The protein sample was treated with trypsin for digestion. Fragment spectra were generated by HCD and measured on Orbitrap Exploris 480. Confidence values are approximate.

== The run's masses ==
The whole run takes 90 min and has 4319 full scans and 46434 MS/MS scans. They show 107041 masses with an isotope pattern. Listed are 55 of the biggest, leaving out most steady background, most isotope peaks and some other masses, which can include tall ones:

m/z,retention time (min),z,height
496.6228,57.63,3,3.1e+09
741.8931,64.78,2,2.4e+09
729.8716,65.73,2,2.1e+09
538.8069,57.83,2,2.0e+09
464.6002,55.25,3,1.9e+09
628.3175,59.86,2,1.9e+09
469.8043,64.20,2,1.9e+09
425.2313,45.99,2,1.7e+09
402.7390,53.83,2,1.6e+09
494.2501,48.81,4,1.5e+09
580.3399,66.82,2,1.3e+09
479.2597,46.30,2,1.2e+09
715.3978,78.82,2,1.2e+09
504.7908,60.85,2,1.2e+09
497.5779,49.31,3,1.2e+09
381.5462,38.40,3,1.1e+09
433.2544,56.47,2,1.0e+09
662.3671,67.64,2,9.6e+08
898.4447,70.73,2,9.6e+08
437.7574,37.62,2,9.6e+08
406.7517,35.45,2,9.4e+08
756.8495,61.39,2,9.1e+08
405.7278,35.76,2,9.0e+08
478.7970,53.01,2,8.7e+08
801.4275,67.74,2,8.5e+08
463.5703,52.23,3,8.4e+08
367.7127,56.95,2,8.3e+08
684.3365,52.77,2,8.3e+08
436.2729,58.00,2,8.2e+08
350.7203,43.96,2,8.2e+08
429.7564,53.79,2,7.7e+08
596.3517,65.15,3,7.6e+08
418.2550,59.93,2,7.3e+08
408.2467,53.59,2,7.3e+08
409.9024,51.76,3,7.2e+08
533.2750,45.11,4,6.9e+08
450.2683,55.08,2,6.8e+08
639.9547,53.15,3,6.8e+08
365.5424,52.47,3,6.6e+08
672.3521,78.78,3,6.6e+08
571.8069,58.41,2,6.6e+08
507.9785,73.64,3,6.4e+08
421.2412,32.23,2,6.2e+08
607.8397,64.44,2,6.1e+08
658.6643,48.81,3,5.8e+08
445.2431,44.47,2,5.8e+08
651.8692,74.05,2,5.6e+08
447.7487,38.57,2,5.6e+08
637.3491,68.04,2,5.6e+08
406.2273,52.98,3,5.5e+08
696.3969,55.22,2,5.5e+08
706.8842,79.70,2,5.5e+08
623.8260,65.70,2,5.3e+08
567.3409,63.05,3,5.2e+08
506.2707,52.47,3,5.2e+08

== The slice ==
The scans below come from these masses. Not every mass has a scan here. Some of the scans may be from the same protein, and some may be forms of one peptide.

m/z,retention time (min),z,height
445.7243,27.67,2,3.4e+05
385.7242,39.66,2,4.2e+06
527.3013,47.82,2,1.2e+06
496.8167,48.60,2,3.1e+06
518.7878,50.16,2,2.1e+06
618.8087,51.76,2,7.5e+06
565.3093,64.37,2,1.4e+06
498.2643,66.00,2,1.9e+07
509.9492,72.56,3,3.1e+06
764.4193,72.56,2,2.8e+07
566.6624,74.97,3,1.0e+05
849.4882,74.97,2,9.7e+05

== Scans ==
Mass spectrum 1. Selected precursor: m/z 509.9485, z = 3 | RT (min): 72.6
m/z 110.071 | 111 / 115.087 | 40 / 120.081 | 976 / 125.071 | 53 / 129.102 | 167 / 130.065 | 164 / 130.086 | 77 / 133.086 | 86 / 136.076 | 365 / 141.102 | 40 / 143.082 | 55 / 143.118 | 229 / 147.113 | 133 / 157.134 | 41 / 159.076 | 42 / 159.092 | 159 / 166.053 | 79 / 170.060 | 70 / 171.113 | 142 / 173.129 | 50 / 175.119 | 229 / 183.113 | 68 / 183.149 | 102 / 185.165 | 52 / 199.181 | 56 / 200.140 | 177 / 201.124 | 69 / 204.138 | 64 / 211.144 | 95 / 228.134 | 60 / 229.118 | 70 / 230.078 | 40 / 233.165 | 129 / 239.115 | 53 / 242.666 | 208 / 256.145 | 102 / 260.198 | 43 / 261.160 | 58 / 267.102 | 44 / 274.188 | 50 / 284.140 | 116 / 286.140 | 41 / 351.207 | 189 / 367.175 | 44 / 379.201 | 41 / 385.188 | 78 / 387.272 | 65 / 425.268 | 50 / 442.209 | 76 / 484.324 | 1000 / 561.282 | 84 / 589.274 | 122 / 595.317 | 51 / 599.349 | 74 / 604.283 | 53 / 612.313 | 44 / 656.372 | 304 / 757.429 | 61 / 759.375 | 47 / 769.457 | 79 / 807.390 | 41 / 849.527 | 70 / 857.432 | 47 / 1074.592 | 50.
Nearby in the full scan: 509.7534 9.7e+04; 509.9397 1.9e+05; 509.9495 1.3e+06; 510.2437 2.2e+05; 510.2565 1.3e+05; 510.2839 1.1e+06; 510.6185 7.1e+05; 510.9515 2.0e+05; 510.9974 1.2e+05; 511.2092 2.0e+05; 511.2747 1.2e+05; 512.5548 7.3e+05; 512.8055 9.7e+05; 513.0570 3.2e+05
Matched peaks: y1 +R (175.12) | y2 +V (274.19) | y3 +I (387.27) | y4 +P (484.32) | y4^2 (242.67) | y5 +D (599.35) | y6 +G (656.37) | y7 +L (769.46) | y10 +TGF (1074.59) | b2 +VA (171.11) | b6 (612.31) | b7 +F (759.38) | a2 (143.12) | int(TG) (159.08) | int(PI-CO) (183.15) | int(PI) (211.14) | int(FL-CO) (233.17) | int(PW-CO) (256.15) | int(FL) (261.16) | int(PW) (284.14) | int(LGD) (286.14) | int(PWT-H2O) (367.18) | int(PWT) (385.19) | int(PWTG) (442.21) | int(PWTGF) (589.27) | F immonium (120.08) | W immonium (159.09)
Shortlist:
  VAPWTGFLGDPIVR [high, 99%]

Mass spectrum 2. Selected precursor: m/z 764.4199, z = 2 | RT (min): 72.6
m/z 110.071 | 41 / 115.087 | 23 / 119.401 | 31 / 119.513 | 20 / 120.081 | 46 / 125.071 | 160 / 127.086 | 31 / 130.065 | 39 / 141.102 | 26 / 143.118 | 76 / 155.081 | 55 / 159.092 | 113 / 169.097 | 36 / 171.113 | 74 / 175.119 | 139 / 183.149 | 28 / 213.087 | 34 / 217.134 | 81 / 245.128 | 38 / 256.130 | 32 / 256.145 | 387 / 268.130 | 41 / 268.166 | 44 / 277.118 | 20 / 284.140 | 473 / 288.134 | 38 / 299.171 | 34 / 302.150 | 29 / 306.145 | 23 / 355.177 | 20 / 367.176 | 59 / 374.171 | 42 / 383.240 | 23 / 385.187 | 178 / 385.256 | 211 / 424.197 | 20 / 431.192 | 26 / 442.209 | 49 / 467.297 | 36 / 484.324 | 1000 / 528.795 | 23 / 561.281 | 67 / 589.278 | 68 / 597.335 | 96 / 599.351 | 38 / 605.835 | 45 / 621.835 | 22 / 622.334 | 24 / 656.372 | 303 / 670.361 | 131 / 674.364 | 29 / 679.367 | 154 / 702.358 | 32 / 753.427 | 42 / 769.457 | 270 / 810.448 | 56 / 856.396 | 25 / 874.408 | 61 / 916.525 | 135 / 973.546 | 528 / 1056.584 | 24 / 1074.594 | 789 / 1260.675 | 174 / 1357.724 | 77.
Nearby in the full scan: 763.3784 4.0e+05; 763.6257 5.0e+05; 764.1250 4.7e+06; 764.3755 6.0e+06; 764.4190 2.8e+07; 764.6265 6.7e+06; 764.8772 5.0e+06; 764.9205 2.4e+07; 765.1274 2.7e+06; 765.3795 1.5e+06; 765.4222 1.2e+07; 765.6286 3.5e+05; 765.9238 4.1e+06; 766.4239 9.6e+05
Same neutral mass as scan 1, at another charge and at about the same time. The peaks in common include scan 1's b2, y1, y4, y5, y6, y7 and y10.
Matched peaks: y1 +R (175.12) | y4 +PIV (484.32) | y5 +D (599.35) | y6 +G (656.37) | y7 +L (769.46) | y8 +F (916.53) | y9 +G (973.55) | y10 +T (1074.59) | y11 +W (1260.68) | y12 +P (1357.72) | y12^2 (679.37) | b2 +VA (171.11) | b3 +P (268.17) | y4-NH3 (467.30) | y10-H2O (1056.58) | y10-H2O^2 (528.80) | y11-H2O^2 (621.84) | y12-H2O^2 (670.36) | a2 (143.12) | int(AP-CO) (141.10) | int(AP) (169.10) | int(DP) (213.09) | int(PW-CO) (256.15) | int(PW) (284.14) | int(WT) (288.13) | int(TGF) (306.15) | int(APW) (355.18) | int(PWT-H2O) (367.18) | int(PWT) (385.19) | int(PWTG) (442.21) | int(PWTGF) (589.28) | int(PWTGFL) (702.36) | F immonium (120.08) | W immonium (159.09) | y11-H2O^2 M+1 (622.33)
Shortlist:
  VAPWTGFLGDPIVR [high, 99%]

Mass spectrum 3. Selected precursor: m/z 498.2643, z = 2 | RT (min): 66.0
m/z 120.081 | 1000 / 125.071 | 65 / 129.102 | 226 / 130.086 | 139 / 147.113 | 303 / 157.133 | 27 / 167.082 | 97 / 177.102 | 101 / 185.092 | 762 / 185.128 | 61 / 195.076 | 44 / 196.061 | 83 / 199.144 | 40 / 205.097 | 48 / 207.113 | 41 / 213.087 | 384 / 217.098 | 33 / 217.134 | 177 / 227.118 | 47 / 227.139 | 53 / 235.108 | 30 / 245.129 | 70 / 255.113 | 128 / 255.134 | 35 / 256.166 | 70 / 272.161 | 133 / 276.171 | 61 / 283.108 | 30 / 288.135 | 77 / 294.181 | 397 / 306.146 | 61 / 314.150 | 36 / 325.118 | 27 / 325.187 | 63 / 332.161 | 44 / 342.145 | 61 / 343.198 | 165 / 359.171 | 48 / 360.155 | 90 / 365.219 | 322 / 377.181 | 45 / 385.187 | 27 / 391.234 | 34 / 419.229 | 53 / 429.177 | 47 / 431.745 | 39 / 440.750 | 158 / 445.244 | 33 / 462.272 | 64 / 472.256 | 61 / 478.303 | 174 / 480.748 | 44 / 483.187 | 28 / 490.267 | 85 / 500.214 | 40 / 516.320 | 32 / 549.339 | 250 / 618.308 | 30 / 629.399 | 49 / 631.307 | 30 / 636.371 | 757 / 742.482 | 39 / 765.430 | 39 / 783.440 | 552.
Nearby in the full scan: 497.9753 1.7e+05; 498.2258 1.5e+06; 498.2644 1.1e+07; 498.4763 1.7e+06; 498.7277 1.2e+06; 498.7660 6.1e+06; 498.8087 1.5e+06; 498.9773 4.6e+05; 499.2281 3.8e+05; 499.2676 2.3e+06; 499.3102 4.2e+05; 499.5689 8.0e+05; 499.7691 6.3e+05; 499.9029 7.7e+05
Matched peaks: y1 +K (147.11) | y2 +F (294.18) | y3 +A (365.22) | y4 +L (478.30) | y5 +A (549.34) | y6 +S (636.37) | y7 +F (783.44) | y8^2 +P (440.75) | b2 +DP (213.09) | b3 +F (360.16) | b6 +SAL (631.31) | y1-H2O (129.10) | y1-NH3 (130.09) | y2-H2O (276.17) | y7-H2O (765.43) | y8-H2O^2 (431.75) | b2-H2O (195.08) | b3-H2O (342.15) | b4-H2O (429.18) | b5-H2O (500.21) | a2 (185.09) | a3 (332.16) | int(AL-CO) (157.13) | int(AL) (185.13) | int(FS-CO) (207.11) | int(FS-H2O) (217.10) | int(PF-CO) (217.13) | int(FS) (235.11) | int(PF) (245.13) | int(ALA) (256.17) | int(SAL) (272.16) | int(FSA-H2O) (288.14) | int(FSA) (306.15) | int(SALA) (343.20) | int(FSAL) (419.23) | F immonium (120.08)
Shortlist:
  DPFSALAFK [high, 99%]

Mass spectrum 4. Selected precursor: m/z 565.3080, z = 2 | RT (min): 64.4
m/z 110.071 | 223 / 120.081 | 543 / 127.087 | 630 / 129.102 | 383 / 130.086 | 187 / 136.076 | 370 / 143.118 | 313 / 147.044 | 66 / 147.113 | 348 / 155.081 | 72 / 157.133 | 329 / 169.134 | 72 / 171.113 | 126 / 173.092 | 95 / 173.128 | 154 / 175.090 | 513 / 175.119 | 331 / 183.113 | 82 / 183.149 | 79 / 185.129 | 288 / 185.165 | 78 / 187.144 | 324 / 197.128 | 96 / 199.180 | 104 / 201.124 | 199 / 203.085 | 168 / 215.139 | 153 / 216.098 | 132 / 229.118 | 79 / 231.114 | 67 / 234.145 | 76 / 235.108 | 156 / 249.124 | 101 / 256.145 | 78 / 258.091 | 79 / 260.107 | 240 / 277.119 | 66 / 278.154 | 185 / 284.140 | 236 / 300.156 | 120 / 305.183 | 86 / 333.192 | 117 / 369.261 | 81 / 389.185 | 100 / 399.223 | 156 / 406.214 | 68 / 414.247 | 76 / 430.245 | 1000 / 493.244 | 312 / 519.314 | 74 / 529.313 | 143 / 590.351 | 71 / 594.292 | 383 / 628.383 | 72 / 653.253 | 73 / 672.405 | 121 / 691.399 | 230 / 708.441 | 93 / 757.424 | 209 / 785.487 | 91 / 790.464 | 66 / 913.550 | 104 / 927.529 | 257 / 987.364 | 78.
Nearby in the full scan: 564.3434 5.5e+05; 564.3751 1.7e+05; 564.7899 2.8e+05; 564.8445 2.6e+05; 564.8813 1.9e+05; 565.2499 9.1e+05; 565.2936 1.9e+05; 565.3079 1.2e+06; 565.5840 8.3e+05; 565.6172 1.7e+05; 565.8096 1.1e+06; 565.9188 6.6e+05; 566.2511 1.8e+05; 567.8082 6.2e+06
Matched peaks: y1 +K (147.11) | y2 +W (333.19) | y3 +P (430.25) | y4 +V (529.31) | y5 +V (628.38) | y6 +E (757.42) | y8 +GI (927.53) | b2 +AM (203.09) | b3 +G (260.11) | y1-H2O (129.10) | y1-NH3 (130.09) | a2 (175.09) | int(GIE) (300.16) | int(GIEV) (399.22)
Shortlist:
  AMGIEVVPWK [high, 99%]

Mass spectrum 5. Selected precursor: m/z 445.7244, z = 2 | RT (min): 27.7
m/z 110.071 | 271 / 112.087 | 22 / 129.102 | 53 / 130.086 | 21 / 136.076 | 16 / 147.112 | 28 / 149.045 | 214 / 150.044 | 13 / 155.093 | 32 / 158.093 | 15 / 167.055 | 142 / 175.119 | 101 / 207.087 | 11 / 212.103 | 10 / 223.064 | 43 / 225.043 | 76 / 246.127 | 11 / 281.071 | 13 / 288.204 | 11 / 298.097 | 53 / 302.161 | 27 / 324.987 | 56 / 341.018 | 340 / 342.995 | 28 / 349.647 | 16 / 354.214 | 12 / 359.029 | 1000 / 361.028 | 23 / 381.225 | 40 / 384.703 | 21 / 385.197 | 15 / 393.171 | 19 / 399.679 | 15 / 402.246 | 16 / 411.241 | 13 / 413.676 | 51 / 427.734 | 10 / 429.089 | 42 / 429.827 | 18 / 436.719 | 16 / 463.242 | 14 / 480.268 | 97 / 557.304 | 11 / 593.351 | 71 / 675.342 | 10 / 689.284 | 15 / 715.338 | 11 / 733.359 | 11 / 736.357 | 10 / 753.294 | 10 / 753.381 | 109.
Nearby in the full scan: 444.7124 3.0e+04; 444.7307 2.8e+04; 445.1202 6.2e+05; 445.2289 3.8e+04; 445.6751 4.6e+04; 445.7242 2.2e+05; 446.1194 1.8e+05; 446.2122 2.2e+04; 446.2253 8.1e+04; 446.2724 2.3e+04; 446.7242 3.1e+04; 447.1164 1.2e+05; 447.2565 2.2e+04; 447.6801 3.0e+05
Matched peaks: y1 +R (175.12) | y4 +PAH (480.27) | y5 +L (593.35) | y6 +C(+57.02) (753.38) | b2 +HC(+57.02) (298.10) | y1-NH3 (158.09) | y4-NH3 (463.24) | y6-NH3 (736.36) | b3-H2O (393.17) | precursor-H2O^2 (436.72) | H immonium (110.07) | R-NH3 immonium (112.09)
Shortlist:
  HC(+57.02)LPAHR [high, 98%]
Source protein: Ornithine carbamoyltransferase (argF, A0A857DND0)

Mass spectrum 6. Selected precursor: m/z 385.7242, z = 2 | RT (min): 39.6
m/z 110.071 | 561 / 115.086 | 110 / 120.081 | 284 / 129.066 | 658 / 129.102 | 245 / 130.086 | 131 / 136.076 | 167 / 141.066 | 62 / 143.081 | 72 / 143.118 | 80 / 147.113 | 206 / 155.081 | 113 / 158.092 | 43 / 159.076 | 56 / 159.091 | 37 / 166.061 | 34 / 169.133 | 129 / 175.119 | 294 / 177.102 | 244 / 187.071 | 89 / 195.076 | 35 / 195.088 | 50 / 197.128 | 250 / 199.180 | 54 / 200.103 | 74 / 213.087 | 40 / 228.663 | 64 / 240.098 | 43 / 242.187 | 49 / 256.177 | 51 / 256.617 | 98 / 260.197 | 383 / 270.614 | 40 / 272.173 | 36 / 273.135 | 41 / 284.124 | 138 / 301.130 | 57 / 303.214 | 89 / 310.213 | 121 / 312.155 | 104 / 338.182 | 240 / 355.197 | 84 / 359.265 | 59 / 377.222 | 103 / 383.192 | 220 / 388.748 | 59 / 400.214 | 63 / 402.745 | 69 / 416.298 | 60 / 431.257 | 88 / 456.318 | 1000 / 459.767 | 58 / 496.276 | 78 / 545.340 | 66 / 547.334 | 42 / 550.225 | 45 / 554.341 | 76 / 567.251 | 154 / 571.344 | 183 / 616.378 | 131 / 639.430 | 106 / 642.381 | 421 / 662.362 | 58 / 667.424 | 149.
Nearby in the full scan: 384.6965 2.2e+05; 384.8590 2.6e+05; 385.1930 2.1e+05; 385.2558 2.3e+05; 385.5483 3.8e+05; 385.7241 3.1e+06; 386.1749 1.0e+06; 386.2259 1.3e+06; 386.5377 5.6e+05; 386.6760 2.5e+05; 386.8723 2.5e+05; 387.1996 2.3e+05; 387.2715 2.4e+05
Matched peaks: y1 +K (147.11) | y2 +I (260.20) | y3 +V (359.27) | y4 +P (456.32) | y4^2 (228.66) | y5 +D (571.34) | y6 +A (642.38) | b2 +GA (129.07) | b3 +A (200.10) | y1-H2O (129.10) | y1-NH3 (130.09) | y2-H2O (242.19) | int(ADP) (284.12) | int(PVI) (310.21) | int(DPV) (312.16) | int(ADPV) (383.19)
Shortlist:
  GAADPVIK [high, 99%]

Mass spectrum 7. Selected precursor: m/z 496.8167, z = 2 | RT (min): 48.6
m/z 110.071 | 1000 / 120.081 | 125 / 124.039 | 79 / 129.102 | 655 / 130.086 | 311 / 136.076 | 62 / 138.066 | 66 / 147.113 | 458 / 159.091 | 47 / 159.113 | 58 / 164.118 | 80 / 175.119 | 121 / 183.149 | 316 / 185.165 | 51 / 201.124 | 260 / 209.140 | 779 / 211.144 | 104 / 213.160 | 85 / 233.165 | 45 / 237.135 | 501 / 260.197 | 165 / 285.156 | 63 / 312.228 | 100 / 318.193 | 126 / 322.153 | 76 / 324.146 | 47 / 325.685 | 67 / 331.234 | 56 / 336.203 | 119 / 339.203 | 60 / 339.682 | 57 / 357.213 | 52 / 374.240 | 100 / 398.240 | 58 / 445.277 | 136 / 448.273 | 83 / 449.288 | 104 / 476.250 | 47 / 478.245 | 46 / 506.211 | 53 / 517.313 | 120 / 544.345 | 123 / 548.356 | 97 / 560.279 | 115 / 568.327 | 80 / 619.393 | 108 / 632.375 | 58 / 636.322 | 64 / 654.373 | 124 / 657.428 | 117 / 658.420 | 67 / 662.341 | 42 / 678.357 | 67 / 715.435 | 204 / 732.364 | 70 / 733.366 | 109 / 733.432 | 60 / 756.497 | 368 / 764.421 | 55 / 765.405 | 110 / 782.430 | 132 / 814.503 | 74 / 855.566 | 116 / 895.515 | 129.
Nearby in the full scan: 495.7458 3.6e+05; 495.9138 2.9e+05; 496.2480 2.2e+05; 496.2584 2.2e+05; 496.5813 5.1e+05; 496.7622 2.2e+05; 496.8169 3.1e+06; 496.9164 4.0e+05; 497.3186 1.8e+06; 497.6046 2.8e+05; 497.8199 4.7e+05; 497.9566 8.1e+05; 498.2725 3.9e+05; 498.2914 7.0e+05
Matched peaks: y1 +K (147.11) | y2 +L (260.20) | y3 +N (374.24) | y4 +A (445.28) | y5 +V (544.35) | y6 +I (657.43) | y7 +V (756.50) | y8 +V (855.57) | b2 +HV (237.14) | b3 +V (336.20) | b4 +I (449.29) | b5 +V (548.36) | b6 +A (619.39) | b7 +N (733.43) | y1-H2O (129.10) | y1-NH3 (130.09) | y3-NH3 (357.21) | b3-H2O (318.19) | a2 (209.14) | int(VI-CO) (185.17) | int(VI) (213.16) | int(VAN) (285.16) | int(VVI) (312.23) | int(IVAN) (398.24) | H immonium (110.07)
Shortlist:
  HVVIVANLK [high, 99%]

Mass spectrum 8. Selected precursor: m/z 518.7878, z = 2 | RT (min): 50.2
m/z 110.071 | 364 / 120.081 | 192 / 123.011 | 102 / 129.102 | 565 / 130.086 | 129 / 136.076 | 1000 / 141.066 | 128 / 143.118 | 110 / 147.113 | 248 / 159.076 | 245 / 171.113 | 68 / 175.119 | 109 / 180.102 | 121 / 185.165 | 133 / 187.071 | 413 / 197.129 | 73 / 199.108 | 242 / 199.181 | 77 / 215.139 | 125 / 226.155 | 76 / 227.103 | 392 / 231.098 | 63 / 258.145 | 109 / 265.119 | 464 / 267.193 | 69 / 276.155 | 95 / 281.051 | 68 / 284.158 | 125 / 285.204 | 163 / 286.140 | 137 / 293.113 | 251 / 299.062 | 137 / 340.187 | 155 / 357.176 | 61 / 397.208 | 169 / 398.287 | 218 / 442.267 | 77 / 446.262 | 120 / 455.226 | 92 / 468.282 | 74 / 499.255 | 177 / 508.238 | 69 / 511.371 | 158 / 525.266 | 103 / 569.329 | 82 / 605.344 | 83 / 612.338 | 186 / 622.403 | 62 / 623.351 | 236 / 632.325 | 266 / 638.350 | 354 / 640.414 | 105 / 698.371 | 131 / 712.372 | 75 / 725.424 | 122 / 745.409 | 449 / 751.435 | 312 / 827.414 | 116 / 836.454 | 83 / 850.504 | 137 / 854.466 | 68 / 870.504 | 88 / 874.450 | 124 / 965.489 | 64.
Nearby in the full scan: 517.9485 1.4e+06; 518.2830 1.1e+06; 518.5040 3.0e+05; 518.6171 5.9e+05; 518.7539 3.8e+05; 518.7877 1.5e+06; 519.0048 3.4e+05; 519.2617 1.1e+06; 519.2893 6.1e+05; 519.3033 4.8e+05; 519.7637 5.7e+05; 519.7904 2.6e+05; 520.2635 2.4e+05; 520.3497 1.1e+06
Matched peaks: y1 +K (147.11) | y3 +SY (397.21) | y4 +Q (525.27) | y5 +L (638.35) | y6 +I (751.44) | y7 +V (850.50) | b2 +GE (187.07) | b3 +V (286.14) | y1-H2O (129.10) | y1-NH3 (130.09) | y4-NH3 (508.24) | a2 (159.08) | a3 (258.15) | int(ILQS) (442.27) | Y immonium (136.08)
Shortlist:
  GEVILQSYK [high, 99%]
Looks chimeric with: YELGEGIEK (2+), giving y2 (276.16) | b2 (293.11) | y4 (446.26) | y6 (632.33) | y7 (745.41) | y8 (874.45)

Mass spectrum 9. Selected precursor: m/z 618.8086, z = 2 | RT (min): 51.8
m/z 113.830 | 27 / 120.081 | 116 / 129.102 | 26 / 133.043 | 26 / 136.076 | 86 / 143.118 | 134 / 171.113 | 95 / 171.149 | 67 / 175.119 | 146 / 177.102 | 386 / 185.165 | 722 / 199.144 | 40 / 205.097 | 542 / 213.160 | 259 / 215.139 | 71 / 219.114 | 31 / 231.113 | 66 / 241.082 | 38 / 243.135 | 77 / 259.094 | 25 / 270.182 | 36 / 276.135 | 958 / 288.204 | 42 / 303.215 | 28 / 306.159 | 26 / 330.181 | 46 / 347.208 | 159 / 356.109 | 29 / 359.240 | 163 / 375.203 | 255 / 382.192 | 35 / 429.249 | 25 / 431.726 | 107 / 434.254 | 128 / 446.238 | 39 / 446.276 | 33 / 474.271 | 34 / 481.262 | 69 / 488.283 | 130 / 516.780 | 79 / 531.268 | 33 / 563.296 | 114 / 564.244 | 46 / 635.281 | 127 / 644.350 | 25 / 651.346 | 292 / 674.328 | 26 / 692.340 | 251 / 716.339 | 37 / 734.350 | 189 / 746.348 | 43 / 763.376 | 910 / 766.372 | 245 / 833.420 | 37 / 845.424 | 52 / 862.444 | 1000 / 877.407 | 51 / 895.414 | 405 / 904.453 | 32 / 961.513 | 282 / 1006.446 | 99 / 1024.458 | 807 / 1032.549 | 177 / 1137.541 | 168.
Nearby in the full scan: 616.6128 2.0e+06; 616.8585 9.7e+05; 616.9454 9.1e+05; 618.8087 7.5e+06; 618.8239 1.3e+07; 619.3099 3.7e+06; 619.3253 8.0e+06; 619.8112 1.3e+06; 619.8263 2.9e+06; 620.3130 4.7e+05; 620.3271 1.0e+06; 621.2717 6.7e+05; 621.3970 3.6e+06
Matched peaks: y1 +R (175.12) | y2 +I (288.20) | y3 +A (359.24) | y4 +E (488.28) | y5 +Y (651.35) | y6 +D (766.37) | y7 +E (895.41) | y8 +E (1024.46) | y9 +L (1137.54) | b2 +VL (213.16) | y7-H2O (877.41) | y8-H2O (1006.45) | a2 (185.17) | Y immonium (136.08)
Shortlist:
  VLEEDYEAIR [high, 99%]

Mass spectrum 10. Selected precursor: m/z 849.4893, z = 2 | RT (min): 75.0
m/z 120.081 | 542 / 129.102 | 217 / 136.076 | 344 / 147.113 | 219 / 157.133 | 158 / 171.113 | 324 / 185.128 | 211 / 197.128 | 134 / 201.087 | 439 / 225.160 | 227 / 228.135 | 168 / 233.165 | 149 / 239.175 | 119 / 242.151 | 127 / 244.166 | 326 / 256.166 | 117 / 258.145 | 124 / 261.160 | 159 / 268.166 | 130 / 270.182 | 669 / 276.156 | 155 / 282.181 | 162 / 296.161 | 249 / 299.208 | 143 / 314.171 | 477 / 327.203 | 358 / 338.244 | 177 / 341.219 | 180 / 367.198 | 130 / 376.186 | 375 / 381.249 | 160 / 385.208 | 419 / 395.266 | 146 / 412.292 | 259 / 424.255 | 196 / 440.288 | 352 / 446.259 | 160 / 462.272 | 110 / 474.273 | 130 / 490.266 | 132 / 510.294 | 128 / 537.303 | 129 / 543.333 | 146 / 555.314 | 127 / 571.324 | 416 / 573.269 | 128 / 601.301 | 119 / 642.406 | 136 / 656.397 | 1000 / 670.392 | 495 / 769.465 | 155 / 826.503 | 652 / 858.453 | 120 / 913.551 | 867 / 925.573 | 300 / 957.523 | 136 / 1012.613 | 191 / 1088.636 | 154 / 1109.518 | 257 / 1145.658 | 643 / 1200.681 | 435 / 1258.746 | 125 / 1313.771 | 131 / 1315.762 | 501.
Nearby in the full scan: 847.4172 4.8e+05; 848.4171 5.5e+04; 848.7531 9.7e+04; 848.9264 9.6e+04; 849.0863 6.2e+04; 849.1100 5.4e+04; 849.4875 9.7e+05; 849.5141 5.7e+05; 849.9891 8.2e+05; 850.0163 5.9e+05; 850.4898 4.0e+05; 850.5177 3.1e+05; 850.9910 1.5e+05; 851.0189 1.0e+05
Matched peaks: y1 +K (147.11) | y2 +P (244.17) | y9 (913.55) | y10 +V (1012.61) | y12 +GM (1200.68) | y13 +L (1313.77) | b2 +EA (201.09) | b3 +I (314.17) | b4 +A (385.21) | b6 +LG (555.31) | y1-H2O (129.10) | b3-H2O (296.16) | b4-H2O (367.20) | b6-H2O (537.30) | int(GGL) (228.14) | int(ALG) (242.15) | int(AIA) (256.17) | int(VGGL) (327.20) | int(PVGGL) (424.26) | int(PVGGLF) (571.32) | F immonium (120.08)
Shortlist:
  EAIALGMVPVGGLFVPK [high, 99%]
Looks chimeric with: IGVIGLGYVGLPLAVEK (2+), giving b2 (171.11) | b3 (270.18) | y2 (276.16) | b5 (440.29) | y4 (446.26) | y6 (656.40) | y8 (826.50) | y9 (925.57) | y10 (1088.64) | y11 (1145.66) | y12 (1258.75) | y13 (1315.76)

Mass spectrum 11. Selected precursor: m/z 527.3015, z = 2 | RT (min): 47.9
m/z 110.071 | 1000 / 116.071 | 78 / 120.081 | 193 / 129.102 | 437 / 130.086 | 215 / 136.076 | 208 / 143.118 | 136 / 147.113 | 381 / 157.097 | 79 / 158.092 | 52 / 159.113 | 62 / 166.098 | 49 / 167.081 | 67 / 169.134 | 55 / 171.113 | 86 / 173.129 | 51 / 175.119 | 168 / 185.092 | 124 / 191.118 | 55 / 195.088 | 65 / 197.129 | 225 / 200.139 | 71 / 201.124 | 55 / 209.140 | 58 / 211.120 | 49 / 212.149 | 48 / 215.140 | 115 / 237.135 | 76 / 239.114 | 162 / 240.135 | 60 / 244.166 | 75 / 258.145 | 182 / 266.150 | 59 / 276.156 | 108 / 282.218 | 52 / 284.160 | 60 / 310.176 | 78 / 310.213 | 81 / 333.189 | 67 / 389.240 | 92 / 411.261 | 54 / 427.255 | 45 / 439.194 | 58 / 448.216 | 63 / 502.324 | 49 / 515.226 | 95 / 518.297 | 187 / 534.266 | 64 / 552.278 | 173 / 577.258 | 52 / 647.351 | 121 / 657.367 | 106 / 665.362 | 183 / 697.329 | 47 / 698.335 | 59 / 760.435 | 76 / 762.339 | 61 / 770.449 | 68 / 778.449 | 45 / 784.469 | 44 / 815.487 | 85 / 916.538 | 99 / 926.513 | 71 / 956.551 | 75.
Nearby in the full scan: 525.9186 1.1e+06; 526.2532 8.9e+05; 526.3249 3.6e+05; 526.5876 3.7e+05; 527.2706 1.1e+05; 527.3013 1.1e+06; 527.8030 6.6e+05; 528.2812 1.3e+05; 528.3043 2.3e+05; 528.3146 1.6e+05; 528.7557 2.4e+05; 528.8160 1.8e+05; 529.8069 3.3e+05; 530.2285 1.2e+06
Matched peaks: y1 +K (147.11) | y2 +E (276.16) | y3 +L (389.24) | y4 +L (502.32) | y7 +AEL (815.49) | y8 +T (916.54) | b2 +HT (239.11) | b4 +AE (439.19) | b5 +L (552.28) | b6 +L (665.36) | b6^2 (333.19) | b7 +L (778.45) | y1-H2O (129.10) | y1-NH3 (130.09) | y2-H2O (258.15) | b5-H2O (534.27) | b6-H2O (647.35) | b7-H2O (760.44) | a2 (211.12) | precursor-H2O^2 (518.30) | int(AELL) (427.26) | H immonium (110.07)
Shortlist:
  HTAELLLEK [high, 99%]
Looks chimeric with: HVDYISVNAEDASR (3+), giving y1 (175.12) | b2 (237.14) | y4 (448.22) | b4 (515.23) | y5 (577.26) | y7 (762.34)

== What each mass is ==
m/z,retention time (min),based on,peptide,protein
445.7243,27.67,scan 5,HC(+57.02)LPAHR,argF
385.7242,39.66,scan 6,GAADPVIK,-
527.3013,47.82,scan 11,HTAELLLEK,-
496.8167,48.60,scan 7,HVVIVANLK,-
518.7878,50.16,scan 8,GEVILQSYK,-
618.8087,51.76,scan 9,VLEEDYEAIR,-
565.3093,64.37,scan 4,AMGIEVVPWK,-
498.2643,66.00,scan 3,DPFSALAFK,-
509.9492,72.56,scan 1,VAPWTGFLGDPIVR,-
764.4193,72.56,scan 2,VAPWTGFLGDPIVR,-
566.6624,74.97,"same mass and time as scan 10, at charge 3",EAIALGMVPVGGLFVPK,-
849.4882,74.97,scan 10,EAIALGMVPVGGLFVPK,-